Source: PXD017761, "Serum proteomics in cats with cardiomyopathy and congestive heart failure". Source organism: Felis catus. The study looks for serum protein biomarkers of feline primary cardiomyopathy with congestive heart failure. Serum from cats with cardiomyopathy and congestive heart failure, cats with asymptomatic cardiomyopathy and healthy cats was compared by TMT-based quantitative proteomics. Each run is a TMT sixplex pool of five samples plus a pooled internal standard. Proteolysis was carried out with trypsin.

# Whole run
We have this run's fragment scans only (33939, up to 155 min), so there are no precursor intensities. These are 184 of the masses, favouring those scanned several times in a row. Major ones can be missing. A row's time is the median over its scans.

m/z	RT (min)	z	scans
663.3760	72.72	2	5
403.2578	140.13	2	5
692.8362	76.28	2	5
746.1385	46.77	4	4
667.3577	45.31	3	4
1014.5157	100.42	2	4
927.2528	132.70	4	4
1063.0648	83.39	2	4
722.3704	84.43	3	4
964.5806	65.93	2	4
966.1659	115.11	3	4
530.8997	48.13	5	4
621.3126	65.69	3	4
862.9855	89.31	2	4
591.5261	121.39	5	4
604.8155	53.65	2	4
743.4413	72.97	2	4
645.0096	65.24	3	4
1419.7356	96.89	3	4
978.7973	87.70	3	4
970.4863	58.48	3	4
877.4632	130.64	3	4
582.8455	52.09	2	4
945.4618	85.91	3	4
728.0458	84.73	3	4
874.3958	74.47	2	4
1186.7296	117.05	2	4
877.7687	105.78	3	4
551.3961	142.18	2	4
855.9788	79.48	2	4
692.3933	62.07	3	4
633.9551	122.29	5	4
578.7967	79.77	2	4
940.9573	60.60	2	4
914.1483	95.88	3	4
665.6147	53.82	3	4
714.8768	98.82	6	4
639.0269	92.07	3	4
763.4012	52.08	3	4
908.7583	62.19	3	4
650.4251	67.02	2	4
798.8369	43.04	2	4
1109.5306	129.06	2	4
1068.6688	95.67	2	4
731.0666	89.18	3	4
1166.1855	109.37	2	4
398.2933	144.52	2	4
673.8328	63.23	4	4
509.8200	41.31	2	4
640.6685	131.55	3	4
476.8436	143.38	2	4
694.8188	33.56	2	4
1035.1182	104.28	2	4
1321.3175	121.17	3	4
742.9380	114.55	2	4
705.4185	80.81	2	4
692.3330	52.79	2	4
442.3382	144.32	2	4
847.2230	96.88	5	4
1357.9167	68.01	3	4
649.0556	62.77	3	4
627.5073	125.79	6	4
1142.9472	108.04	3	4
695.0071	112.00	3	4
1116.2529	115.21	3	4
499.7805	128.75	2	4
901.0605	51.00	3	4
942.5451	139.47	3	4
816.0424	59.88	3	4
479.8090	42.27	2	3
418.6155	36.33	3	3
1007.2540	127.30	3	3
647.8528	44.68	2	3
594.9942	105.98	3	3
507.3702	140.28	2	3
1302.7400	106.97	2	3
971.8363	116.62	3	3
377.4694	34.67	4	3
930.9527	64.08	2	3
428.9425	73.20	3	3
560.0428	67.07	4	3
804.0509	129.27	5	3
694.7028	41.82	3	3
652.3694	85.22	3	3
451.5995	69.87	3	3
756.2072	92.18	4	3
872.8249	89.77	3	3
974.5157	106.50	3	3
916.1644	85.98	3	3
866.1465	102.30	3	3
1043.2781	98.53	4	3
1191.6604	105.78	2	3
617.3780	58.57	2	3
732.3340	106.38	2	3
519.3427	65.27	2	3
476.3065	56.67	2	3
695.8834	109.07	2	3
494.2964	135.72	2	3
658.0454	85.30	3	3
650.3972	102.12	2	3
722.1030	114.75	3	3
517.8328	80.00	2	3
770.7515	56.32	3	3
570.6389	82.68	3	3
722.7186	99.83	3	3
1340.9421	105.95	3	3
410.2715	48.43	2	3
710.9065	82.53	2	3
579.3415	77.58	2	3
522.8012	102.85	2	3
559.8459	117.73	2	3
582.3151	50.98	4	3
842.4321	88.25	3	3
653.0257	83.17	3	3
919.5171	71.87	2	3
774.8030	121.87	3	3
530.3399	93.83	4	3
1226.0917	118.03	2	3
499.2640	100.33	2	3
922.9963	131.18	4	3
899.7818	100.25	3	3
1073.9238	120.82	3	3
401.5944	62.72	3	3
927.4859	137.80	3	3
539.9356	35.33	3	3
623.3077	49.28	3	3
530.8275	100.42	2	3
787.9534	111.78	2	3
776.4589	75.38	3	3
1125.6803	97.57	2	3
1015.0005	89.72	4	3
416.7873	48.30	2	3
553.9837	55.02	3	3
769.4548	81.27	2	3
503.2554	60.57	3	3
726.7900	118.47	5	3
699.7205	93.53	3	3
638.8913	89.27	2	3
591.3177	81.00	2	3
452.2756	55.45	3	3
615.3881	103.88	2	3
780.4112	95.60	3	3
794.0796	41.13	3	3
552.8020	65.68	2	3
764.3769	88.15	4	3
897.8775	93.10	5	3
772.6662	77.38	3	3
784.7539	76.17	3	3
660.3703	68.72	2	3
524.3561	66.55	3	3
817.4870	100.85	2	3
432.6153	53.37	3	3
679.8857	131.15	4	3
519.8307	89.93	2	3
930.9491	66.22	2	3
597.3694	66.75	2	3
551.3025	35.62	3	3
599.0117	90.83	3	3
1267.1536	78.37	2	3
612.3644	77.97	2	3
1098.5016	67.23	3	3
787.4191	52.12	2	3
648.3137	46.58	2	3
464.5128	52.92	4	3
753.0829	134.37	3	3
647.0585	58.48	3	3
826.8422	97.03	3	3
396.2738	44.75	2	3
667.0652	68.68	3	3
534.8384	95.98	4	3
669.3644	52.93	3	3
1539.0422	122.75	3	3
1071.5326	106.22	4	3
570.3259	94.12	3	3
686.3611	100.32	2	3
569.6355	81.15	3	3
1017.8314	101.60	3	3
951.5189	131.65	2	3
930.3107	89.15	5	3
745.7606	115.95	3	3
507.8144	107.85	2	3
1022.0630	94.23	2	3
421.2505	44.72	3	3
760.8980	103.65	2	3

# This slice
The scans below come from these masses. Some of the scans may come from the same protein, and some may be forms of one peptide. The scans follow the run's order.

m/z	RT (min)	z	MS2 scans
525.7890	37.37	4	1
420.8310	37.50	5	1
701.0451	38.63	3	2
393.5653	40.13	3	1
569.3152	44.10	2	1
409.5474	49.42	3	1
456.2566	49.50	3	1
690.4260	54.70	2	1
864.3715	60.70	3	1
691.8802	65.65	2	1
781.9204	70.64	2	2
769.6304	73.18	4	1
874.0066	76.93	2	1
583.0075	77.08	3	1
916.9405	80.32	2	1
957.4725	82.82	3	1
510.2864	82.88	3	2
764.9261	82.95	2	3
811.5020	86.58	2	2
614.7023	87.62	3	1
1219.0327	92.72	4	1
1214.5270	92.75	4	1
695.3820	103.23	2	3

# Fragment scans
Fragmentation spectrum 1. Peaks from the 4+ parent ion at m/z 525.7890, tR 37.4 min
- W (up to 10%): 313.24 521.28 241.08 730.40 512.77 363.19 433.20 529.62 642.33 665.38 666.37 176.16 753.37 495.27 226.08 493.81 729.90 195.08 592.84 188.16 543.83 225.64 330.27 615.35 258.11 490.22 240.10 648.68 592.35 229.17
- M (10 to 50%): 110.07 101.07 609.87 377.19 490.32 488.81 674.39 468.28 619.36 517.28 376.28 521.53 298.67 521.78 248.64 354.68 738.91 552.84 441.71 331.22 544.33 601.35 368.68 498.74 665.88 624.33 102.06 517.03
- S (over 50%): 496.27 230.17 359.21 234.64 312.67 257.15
Peaks accounted for:
101.07,imm Q
102.06,imm E
110.07,imm H
230.17,tag ion
240.10,int. QE-18
248.64,b2(2+)
258.11,int. QE
312.67,b3(2+)
331.22,a1
359.21,b1
368.68,b4-17(2+)
376.28,y1
377.19,b4(2+)
433.20,b5-17(2+)
441.71,b5(2+)
468.28,a2
488.81,y4(2+)
490.22,b6-17(2+)
490.32,y2
496.27,b2
498.74,b6(2+)
521.28,precursor-18(4+)
521.53,precursor-17(4+)
521.78,precursor-17(4+) isotope
543.83,y5-18(2+)
544.33,y5-17(2+)
552.84,y5(2+)
601.35,y3-18
609.87,y6(2+)
619.36,y3
624.33,b3
665.38,y7-18(2+)
665.88,y7-17(2+)
674.39,y7(2+)
729.90,y8-18(2+)
730.40,y8-17(2+)
738.91,y8(2+)
753.37,b4
Assignment: (tmt)-EHQEENQK(tmt)ENK(tmt)
Match confidence: secure

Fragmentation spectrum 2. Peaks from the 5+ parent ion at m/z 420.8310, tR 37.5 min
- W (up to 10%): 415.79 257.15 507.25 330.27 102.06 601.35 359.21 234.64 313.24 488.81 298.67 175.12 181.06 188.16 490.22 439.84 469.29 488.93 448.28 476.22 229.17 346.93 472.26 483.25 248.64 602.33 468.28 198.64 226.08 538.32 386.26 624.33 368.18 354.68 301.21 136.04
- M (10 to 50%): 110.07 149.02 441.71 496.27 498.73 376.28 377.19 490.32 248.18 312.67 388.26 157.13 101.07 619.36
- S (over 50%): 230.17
The same neutral mass as scan 1, at another charge and at about the same time. Recurring here: that scan's b3(2+), b4(2+), b5(2+), b6(2+), y1, y2, y3 and y4(2+).
Peaks accounted for:
101.07,imm Q
102.06,imm E
110.07,imm H
230.17,tag ion
248.64,b2(2+)
312.67,b3(2+)
359.21,b1
368.18,b4-18(2+)
376.28,y1
377.19,b4(2+)
441.71,b5(2+)
468.28,a2
488.81,y4(2+)
490.22,b6-17(2+)
490.32,y2
496.27,b2
498.73,b6(2+)
601.35,y3-18
602.33,y3-17
619.36,y3
624.33,b3
Assignment: (tmt)-EHQEENQK(tmt)ENK(tmt)
Match confidence: secure

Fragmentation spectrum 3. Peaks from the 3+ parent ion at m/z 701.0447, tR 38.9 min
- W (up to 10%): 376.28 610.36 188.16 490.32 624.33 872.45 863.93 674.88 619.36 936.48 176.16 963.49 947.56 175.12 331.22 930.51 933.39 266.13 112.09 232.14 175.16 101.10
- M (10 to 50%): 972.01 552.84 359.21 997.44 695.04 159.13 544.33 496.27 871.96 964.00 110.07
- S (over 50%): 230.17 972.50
Compared with scan 1, the neutral mass is about 0.99 Da heavier. Recurring here: scan 1's b1, b2, b3, y1, y2, y3 and y5(2+). Moved by the same mass, divided by the ion's charge: scan 1's y6(2+) to 610.36, y7(2+) to 674.88.
Peaks accounted for:
110.07,imm H
230.17,tag ion
266.13,int. HQ
331.22,a1
359.21,b1
376.28,y1
490.32,y2
496.27,b2
544.33,y5-17(2+)
552.84,y5(2+)
610.36,y6(2+)
619.36,y3
624.33,b3
674.88,y7(2+)
695.04,precursor-18(3+)
871.96,y10(2+)
997.44,b6
Assignment: (tmt)-EHQEEN(deam)QK(tmt)ENK(tmt)
Match confidence: secure

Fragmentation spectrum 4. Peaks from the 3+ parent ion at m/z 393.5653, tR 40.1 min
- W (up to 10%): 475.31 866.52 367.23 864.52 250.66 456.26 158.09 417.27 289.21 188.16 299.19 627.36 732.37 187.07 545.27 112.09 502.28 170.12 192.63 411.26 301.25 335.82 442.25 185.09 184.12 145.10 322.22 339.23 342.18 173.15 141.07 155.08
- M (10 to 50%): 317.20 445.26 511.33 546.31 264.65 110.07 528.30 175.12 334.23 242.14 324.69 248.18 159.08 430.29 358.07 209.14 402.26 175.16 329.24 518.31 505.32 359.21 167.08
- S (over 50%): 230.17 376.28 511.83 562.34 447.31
Peaks accounted for:
230.17,tag ion
289.21,a1
317.20,b1
359.21,y5-17(2+)
376.28,y1
417.27,a2
430.29,y2-17
445.26,b2
447.31,y2
518.31,a3
528.30,b3-18
546.31,b3
562.34,y3
732.37,b5
Assignment: (tmt)-SQTADAK(tmt)
Match confidence: secure

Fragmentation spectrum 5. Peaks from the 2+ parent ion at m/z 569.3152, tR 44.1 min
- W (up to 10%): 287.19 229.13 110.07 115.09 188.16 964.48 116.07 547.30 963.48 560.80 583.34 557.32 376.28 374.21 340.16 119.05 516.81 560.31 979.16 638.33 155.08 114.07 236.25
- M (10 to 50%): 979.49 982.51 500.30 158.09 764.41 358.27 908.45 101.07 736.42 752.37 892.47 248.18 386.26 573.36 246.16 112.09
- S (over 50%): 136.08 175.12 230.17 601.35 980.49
Peaks accounted for:
101.07,imm Q
112.09,imm R-17
136.08,imm Y
158.09,y1-17
175.12,y1
229.13,y2-17
230.17,tag ion
246.16,y2
287.19,b1
358.27,a2
374.21,y3
386.26,b2
500.30,b3
560.31,precursor-18(2+)
560.80,precursor-17(2+)
573.36,a4
583.34,b4-18
601.35,b4
638.33,y5
736.42,a5
752.37,y6
764.41,b5
892.47,b6
Assignment: (tmt)-GVNTYQAR
Match confidence: secure

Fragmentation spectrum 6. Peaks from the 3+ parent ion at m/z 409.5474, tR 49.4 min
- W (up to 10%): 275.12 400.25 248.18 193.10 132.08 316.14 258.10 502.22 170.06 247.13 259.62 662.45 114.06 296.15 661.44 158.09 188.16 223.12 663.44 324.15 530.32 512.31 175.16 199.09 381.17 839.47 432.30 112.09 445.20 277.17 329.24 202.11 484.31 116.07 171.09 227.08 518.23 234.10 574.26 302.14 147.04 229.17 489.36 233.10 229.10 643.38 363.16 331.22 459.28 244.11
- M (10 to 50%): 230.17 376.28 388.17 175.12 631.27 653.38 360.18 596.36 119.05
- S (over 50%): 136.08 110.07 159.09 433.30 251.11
Peaks accounted for:
110.07,imm H
114.06,b1
136.08,imm Y
159.09,imm W
223.12,a2
230.17,tag ion
233.10,b2-18
244.11,int. WG
247.13,int. HH-28
251.11,b2
275.12,int. HH
296.15,int. HW-28
316.14,b5(2+)
324.15,int. HW
360.18,a3
376.28,y1
388.17,b3
433.30,y2
574.26,b4
596.36,y3
631.27,b5
653.38,y4
839.47,y5
Assignment: (ac)-AHHWGYGK(tmt)
Match confidence: secure

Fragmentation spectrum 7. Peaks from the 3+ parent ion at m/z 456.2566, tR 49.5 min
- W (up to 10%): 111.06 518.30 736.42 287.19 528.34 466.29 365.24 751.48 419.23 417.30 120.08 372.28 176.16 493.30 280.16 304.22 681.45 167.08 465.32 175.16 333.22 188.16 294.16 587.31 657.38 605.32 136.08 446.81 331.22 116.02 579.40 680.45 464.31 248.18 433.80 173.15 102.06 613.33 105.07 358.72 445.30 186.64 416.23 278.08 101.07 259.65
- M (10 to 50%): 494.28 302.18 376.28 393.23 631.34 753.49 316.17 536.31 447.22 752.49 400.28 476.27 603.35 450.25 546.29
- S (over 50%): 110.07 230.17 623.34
Peaks accounted for:
110.07,imm H
136.08,imm Y
230.17,tag ion
316.17,b3(2+)
365.24,a1
376.28,y1
393.23,b1
416.23,b5(2+)
450.25,precursor-18(3+)
466.29,a2
476.27,b2-18
494.28,b2
518.30,y2-18
536.31,y2
603.35,a3
605.32,y3-18
613.33,b3-18
623.34,y3
631.34,b3
736.42,y4
Assignment: (tmt)-YTHLSC(cam)K(tmt)
Match confidence: secure

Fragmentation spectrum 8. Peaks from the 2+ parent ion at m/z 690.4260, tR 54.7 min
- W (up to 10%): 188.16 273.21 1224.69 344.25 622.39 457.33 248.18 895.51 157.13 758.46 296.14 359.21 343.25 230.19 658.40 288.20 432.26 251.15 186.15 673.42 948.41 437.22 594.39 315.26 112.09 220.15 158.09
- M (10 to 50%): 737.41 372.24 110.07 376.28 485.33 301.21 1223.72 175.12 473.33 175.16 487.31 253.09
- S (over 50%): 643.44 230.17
Peaks accounted for:
110.07,imm H
230.17,tag ion
251.15,int. IH
253.09,int. HD
273.21,a1
301.21,b1
344.25,a2
372.24,b2
376.28,y1
457.33,a3
485.33,b3
594.39,a4
622.39,b4
643.44,y4
737.41,b5
758.46,y5
895.51,y6
Assignment: (tmt)-AAIHDPGLK(tmt)
Match confidence: secure

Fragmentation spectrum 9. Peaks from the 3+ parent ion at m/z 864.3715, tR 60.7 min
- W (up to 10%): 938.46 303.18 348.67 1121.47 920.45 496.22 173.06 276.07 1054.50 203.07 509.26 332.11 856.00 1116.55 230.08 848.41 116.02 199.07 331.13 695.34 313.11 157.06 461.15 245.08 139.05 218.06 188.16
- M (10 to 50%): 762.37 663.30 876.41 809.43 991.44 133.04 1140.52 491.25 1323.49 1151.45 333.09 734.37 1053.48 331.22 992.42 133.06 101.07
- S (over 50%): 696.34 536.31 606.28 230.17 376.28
Peaks accounted for:
101.07,imm Q
133.04,imm C(cam)
173.06,int. N(deam)G
203.07,int. SD
218.06,int. C(cam)G
230.08,int. ND
230.17,tag ion
245.08,int. DE
276.07,int. C(cam)N(deam)
313.11,int. DQS-18
331.13,int. DQS
331.22,b1
332.11,int. SDE
333.09,int. C(cam)N(deam)G
348.67,y3(2+)
376.28,y1
461.15,int. C(cam)GDQ
491.25,b2
536.31,y2
606.28,b3
663.30,b4
696.34,y3
734.37,a5
762.37,b5
809.43,y4
876.41,b6
920.45,y5-18
938.46,y5
991.44,b7
1053.48,y6
1140.52,y7
1151.45,b8
1323.49,b10
Assignment: (tmt)-TC(cam)N(deam)GVNDC(cam)GDQSDELC(cam)C(cam)K(tmt)
Match confidence: secure

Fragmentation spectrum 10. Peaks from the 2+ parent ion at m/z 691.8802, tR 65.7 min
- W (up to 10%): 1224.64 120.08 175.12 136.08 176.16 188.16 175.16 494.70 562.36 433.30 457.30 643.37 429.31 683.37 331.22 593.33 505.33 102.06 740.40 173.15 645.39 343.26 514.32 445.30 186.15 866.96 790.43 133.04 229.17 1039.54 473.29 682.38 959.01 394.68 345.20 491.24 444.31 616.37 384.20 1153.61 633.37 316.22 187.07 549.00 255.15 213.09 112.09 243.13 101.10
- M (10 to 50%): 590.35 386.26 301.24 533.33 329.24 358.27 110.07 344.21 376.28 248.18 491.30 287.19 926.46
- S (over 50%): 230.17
Peaks accounted for:
102.06,imm E
120.08,imm F
133.04,imm C(cam)
230.17,tag ion
316.22,a1
344.21,b1
358.27,y1-18
376.28,y1
429.31,a2
433.30,y2
457.30,b2
514.32,b3
593.33,y3
643.37,b4
683.37,precursor-17(2+)
740.40,y4
790.43,b5
926.46,y6
1039.54,y7
Assignment: (tmt)-NIGEFC(cam)GK(tmt)
Match confidence: secure

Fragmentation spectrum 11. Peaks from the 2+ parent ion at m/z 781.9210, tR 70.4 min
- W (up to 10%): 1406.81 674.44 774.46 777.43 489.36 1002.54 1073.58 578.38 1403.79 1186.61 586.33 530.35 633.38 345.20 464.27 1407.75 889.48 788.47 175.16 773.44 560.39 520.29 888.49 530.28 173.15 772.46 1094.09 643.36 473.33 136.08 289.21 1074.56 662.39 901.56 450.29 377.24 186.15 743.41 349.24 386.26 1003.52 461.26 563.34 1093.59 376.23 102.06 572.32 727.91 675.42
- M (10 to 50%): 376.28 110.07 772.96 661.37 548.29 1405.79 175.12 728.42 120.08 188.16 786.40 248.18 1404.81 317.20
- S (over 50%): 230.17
Peaks accounted for:
110.07,imm H
120.08,imm F
175.12,y1
230.17,tag ion
349.24,a1
377.24,b1
464.27,b2
563.34,b3
777.43,b5
786.40,y6
1186.61,y10
Assignment: (tmt)-FSVVDFNHNVR
Match confidence: probable
Likely co-fragmented peptide: (tmt)-SSGSLLNNAIK(tmt) [z=2] - y1 376.28, b3 461.26, y2 489.36, b4 548.29, y3 560.39, b5 661.37, y4 674.44, b6 774.46, y6 901.56, b8 1002.54, b9 1073.58

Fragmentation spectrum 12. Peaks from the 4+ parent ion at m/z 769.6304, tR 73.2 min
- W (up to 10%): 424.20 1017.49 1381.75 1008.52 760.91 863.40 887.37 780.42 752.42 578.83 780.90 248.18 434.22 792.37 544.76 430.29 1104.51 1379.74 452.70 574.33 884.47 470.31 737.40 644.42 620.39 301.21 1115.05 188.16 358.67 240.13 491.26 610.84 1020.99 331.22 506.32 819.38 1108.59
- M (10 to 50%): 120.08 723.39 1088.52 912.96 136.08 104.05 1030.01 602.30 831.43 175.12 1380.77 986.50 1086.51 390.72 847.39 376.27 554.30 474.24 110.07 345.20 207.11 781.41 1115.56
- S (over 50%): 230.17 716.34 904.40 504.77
Peaks accounted for:
104.05,imm M
120.08,imm F
136.08,imm Y
175.12,y1
230.17,tag ion
345.20,b1
434.22,y3
474.24,b2
544.76,y9(2+)
602.30,b3
716.34,b4
723.39,y10(2+)
780.90,y11(2+)
792.37,y6
831.43,y12(2+)
847.39,b5
863.40,y7
887.37,b6-17
904.40,b6
912.96,y13(2+)
986.50,y14(2+)
1017.49,b7
1030.01,y15(2+)
1086.51,b8-18
1088.52,y9
1104.51,b8
Assignment: (tmt)-DEQNMGLSFYTDK(tmt)PQATQEQMR
Match confidence: secure

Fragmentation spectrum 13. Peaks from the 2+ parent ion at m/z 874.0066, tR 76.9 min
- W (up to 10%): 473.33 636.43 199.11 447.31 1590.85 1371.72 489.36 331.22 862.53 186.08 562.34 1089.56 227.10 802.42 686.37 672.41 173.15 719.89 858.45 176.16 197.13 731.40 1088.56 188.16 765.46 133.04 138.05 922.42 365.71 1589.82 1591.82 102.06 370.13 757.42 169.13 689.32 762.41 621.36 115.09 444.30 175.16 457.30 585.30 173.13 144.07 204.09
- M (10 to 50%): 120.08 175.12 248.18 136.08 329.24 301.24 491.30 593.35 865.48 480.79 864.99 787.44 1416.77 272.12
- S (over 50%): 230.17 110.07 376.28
Peaks accounted for:
102.06,imm E
230.17,tag ion
331.22,b1
376.28,y1
444.30,b2
480.79,y6(2+)
491.30,y2
672.41,b4
686.37,b10(2+)
787.44,b5
864.99,precursor-18(2+)
865.48,precursor-17(2+)
1371.72,b10
1416.77,y10
Assignment: (tmt)-TILDDLRAEDK(tmt)
Match confidence: probable

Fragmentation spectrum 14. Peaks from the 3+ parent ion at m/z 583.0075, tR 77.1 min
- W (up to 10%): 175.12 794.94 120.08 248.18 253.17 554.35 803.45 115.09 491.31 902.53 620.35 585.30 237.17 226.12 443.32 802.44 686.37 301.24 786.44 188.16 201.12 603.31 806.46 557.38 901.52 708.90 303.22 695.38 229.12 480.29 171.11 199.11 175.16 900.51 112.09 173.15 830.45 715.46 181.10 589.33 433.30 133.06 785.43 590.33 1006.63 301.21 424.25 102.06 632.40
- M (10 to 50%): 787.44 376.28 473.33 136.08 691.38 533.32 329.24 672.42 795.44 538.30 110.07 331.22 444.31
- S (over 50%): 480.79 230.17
Same neutral mass as scan 13, in a different charge state and at about the same time. The peaks in common include that scan's b1, b2, b4, b5, b10(2+), y1, y2 and y6(2+).
Peaks accounted for:
102.06,imm E
112.09,imm R-17
201.12,int. LD-28
229.12,int. LD
230.17,tag ion
303.22,a1
331.22,b1
376.28,y1
424.25,y5(2+)
444.31,b2
480.79,y6(2+)
491.31,y2
538.30,y7(2+)
557.38,b3
603.31,y3-17
620.35,y3
672.42,b4
686.37,b10(2+)
691.38,y4
708.90,y10(2+)
787.44,b5
830.45,y5-17
900.51,b6
Assignment: (tmt)-TILDDLRAEDK(tmt)
Match confidence: secure

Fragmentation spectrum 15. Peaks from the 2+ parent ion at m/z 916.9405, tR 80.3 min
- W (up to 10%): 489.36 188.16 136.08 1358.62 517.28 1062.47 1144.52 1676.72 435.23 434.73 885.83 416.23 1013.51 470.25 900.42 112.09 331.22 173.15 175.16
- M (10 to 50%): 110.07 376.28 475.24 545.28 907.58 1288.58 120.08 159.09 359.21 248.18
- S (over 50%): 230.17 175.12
Peaks accounted for:
112.09,imm R-17
159.09,imm W
175.12,y1
230.17,tag ion
331.22,a1
359.21,b1
416.23,b2
475.24,y3
517.28,a3
545.28,b3
900.42,b6
1013.51,b7
1144.52,b8
1288.58,y10
1358.62,b10
Assignment: (tmt)-EGEPEELMVDNWR
Match confidence: secure

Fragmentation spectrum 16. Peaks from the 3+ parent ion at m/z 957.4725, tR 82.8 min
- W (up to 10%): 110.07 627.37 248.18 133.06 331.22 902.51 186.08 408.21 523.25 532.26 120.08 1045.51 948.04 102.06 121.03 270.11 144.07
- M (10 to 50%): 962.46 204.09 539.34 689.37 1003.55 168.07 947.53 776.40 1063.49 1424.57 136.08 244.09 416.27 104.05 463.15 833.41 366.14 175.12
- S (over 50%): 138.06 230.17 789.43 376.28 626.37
Peaks accounted for:
102.06,imm E
104.05,imm M
136.08,imm Y
230.17,tag ion
244.09,int. DQ
376.28,y1
416.27,b2
463.15,int. TMDD
539.34,y2
626.37,y3
689.37,b5
776.40,b6
789.43,y4
833.41,b7
902.51,y5
962.46,b8
1003.55,y6
1045.51,b9-18
1063.49,b9
Assignment: (tmt)-SVSGESGETMDDVDQVTLYSYK(tmt) with an M+2 precursor
Match confidence: secure

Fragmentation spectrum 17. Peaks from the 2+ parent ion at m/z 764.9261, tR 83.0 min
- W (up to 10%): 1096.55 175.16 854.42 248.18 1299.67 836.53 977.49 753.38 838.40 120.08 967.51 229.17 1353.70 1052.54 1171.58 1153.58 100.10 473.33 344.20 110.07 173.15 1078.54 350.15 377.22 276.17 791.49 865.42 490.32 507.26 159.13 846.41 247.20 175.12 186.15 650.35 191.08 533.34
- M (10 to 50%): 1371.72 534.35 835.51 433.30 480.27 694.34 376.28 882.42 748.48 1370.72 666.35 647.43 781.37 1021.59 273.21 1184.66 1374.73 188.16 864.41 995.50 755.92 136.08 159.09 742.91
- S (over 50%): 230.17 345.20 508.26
Peaks accounted for:
136.08,imm Y
159.09,imm W
230.17,tag ion
345.20,b1
350.15,int. YW
376.28,y1
433.30,y2
480.27,a2
508.26,b2
534.35,y3
647.43,y4
666.35,a3
694.34,b3
748.48,y5
753.38,a4
755.92,precursor-18(2+)
781.37,b4
835.51,y6
854.42,a5
864.41,b5-18
882.42,b5
967.51,a6
977.49,b6-18
995.50,b6
1021.59,y7
1078.54,b7-18
1096.55,b7
1153.58,b8
1184.66,y8
Assignment: (tmt)-DYWSTLTGK(tmt)
Match confidence: secure

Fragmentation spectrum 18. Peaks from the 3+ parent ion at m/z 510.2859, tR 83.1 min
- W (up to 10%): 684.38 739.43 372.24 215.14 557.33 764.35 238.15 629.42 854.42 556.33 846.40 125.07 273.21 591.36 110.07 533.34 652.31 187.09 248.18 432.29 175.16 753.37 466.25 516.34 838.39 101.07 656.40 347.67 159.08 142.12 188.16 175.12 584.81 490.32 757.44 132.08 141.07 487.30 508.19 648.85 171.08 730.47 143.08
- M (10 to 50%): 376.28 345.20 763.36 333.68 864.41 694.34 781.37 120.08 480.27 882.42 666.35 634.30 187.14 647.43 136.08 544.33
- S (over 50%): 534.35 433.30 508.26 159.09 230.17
The same neutral mass as scan 17, at another charge and at about the same time. Recurring here: that scan's b2, b3, b4, b5, y1, y2, y3 and y4.
Peaks accounted for:
136.08,imm Y
141.07,int. TG-18
159.08,int. TG
159.09,imm W
187.14,int. TL-28
215.14,int. TL
230.17,tag ion
345.20,b1
376.28,y1
433.30,y2
480.27,a2
508.26,b2
516.34,y3-18
534.35,y3
629.42,y4-18
647.43,y4
666.35,a3
694.34,b3
730.47,y5-18
763.36,b4-18
781.37,b4
864.41,b5-18
882.42,b5
Assignment: (tmt)-DYWSTLTGK(tmt)
Match confidence: secure

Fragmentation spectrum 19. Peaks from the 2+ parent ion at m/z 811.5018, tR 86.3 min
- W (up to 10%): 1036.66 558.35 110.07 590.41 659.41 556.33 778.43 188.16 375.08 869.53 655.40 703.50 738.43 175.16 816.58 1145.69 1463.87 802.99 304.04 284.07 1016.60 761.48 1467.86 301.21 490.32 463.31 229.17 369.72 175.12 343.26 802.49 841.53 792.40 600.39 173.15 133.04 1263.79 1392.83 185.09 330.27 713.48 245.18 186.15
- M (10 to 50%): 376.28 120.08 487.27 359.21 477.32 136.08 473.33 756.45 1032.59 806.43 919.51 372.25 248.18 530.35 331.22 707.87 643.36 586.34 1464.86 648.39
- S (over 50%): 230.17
Peaks accounted for:
136.08,imm Y
230.17,tag ion
331.22,a1
359.21,b1
376.28,y1
477.32,y2
487.27,b2
490.32,y6(2+)
558.35,a3
586.34,b3
590.41,y3
643.36,b4
703.50,y4
778.43,a5
802.99,precursor-17(2+)
806.43,b5
816.58,y5
919.51,b6
1032.59,b7
1036.66,y7
1145.69,b8
1263.79,y9
Assignment: (tmt)-EQVGYLLLTK(tmt)
Match confidence: secure

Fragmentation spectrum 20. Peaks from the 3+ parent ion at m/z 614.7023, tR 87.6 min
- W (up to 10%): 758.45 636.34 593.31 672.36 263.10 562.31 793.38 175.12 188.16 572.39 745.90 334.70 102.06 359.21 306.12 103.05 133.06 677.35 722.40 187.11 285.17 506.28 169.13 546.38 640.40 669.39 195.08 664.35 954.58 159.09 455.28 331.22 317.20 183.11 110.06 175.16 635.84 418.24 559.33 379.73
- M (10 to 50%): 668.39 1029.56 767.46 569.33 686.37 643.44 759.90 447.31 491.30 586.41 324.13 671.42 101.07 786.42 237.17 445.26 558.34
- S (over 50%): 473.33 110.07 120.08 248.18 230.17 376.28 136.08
Peaks accounted for:
101.07,imm Q
120.08,imm F
230.17,tag ion
237.17,y2(2+)
376.28,y1
455.28,b2
473.33,y2
569.33,b3
586.41,y3
640.40,a4
668.39,b4
767.46,b5
1029.56,b7
Assignment: (tmt)-PQNVVFDVQIPK(tmt)
Match confidence: secure

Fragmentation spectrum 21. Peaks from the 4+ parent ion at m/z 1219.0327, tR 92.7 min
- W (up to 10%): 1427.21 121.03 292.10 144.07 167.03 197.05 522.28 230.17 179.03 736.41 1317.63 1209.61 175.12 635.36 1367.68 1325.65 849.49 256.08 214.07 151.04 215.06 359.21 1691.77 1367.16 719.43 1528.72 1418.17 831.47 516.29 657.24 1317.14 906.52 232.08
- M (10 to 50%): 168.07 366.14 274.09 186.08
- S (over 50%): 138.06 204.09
Peaks accounted for:
138.06,oxonium HexNAc fragment
144.07,oxonium HexNAc fragment
168.07,oxonium HexNAc-2H2O
175.12,y1
186.08,oxonium HexNAc-H2O
204.09,oxonium HexNAc
230.17,tag ion
359.21,b1
366.14,oxonium HexHexNAc
516.29,y4
522.28,b2
635.36,b3
736.41,b4
831.47,b5-18
849.49,b5
906.52,b6
1325.65,y11-17
1427.21,Y1(2+)
1528.72,Y2(2+)
Assignment: (tmt)-EYLTIGNQC(cam)VYNSSYLNVQR, glycosylated (about 2223 Da of glycan, composition uncertain)
Match confidence: probable

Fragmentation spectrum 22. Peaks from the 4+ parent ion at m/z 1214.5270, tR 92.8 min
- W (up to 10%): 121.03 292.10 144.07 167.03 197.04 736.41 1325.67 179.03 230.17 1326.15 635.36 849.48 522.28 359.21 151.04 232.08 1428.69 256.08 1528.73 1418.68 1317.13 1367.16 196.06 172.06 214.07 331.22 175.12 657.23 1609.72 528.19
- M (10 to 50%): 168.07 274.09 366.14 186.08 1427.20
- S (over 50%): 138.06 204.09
Peaks accounted for:
138.06,oxonium HexNAc fragment
144.07,oxonium HexNAc fragment
168.07,oxonium HexNAc-2H2O
175.12,y1
186.08,oxonium HexNAc-H2O
204.09,oxonium HexNAc
230.17,tag ion
274.09,oxonium NeuAc-H2O
292.10,oxonium NeuAc
331.22,a1
359.21,b1
366.14,oxonium HexHexNAc
522.28,b2
528.19,oxonium Hex2HexNAc
635.36,b3
657.23,oxonium HexHexNAcNeuAc
736.41,b4
1427.20,Y1(2+)
1528.73,Y2(2+)
Assignment: (tmt)-EYLTIGNQC(cam)VYNSSYLNVQR with an N-glycan of composition HexNAc4Hex5NeuAc2 (+2204.772 Da) (unlocalised)
Match confidence: probable

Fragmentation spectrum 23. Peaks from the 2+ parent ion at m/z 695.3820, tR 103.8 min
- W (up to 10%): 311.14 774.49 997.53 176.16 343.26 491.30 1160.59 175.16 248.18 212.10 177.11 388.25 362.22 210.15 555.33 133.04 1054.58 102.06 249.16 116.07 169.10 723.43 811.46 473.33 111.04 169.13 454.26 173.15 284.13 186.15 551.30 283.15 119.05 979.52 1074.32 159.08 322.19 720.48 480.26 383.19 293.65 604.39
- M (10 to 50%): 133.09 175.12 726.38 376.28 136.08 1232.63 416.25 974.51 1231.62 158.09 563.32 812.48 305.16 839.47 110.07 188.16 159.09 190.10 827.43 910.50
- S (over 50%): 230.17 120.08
Peaks accounted for:
120.08,imm F
136.08,imm Y
158.09,y1-17
159.09,imm W
175.12,y1
230.17,tag ion
283.15,int. FY-28
305.16,y2-17
311.14,int. FY
322.19,y2
388.25,a1
416.25,b1
480.26,y4
551.30,y5
563.32,b2
726.38,b3
827.43,y7
839.47,b4
910.50,b5
974.51,y8
979.52,b6-18
997.53,b6
Assignment: (tmt)-WFYIASAFR
Match confidence: secure

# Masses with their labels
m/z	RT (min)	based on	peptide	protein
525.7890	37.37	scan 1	(tmt)-EHQEENQK(tmt)ENK(tmt)	ORM1
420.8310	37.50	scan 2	(tmt)-EHQEENQK(tmt)ENK(tmt)	ORM1
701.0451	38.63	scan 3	(tmt)-EHQEEN(deam)QK(tmt)ENK(tmt)	ORM1
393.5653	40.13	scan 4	(tmt)-SQTADAK(tmt)	ITIH2
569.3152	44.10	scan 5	(tmt)-GVNTYQAR	C1R
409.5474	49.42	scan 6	(ac)-AHHWGYGK(tmt)	CA2
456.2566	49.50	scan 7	(tmt)-YTHLSC(cam)K(tmt)	CFI
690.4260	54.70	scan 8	(tmt)-AAIHDPGLK(tmt)	CA2
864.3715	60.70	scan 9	(tmt)-TC(cam)N(deam)GVNDC(cam)GDQSDELC(cam)C(cam)K(tmt)	CFI
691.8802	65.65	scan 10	(tmt)-NIGEFC(cam)GK(tmt)	C1R
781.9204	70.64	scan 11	(tmt)-FSVVDFNHNVR	ITIH2
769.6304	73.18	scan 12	(tmt)-DEQNMGLSFYTDK(tmt)PQATQEQMR	ORM1
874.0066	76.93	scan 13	(tmt)-TILDDLRAEDK(tmt)	ITIH2
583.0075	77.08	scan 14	(tmt)-TILDDLRAEDK(tmt)	ITIH2
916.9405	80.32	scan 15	(tmt)-EGEPEELMVDNWR	CA2
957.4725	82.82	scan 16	(tmt)-SVSGESGETMDDVDQVTLYSYK(tmt) with an M+2 precursor	ITIH2
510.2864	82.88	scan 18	(tmt)-DYWSTLTGK(tmt)	APOC3
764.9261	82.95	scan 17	(tmt)-DYWSTLTGK(tmt)	APOC3
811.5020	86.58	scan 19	(tmt)-EQVGYLLLTK(tmt)	ORM1
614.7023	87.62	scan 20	(tmt)-PQNVVFDVQIPK(tmt)	ITIH2
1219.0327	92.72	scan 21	(tmt)-EYLTIGNQC(cam)VYNSSYLNVQR plus an N-glycan near 2223 Da; its composition is open	ORM1
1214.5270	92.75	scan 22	(tmt)-EYLTIGNQC(cam)VYNSSYLNVQR and an N-glycan of composition HexNAc4Hex5NeuAc2 (+2204.772 Da), position not fixed by the fragments	ORM1
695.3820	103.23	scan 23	(tmt)-WFYIASAFR	ORM1

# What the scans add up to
- Scans 1, 2, 3, 12, 19, 21, 22 and 23: 5 peptides of Alpha-1-acid glycoprotein (ORM1, A0ABI7WZE4). These scans cover residues 43-51, 82-101, 114-123, 136-157 and 189-199 of its 201 residues.
- Scans 4, 11, 13, 14, 16 and 20: 5 peptides of Inter-alpha-trypsin inhibitor heavy chain 2 (ITIH2, A0ABI7Y5K4). These scans cover residues 55-76, 101-112, 335-356 and 368-374 of its 946 residues.
- Scans 5 and 10: 2 peptides of complement subcomponent C1r (C1R, A0ABI7YST5). These scans cover residues 309-316 and 440-447 of its 754 residues.
- Scans 6, 8 and 15: 3 peptides of Carbonic anhydrase (CA2, A0ABI7XXV4). These scans cover residues 2-9, 37-45 and 233-245 of its 260 residues.
- Scans 7 and 9: 2 peptides of Acrosin (CFI, A0ABI7ZBP8). These scans cover residues 55-61 and 259-276 of its 663 residues.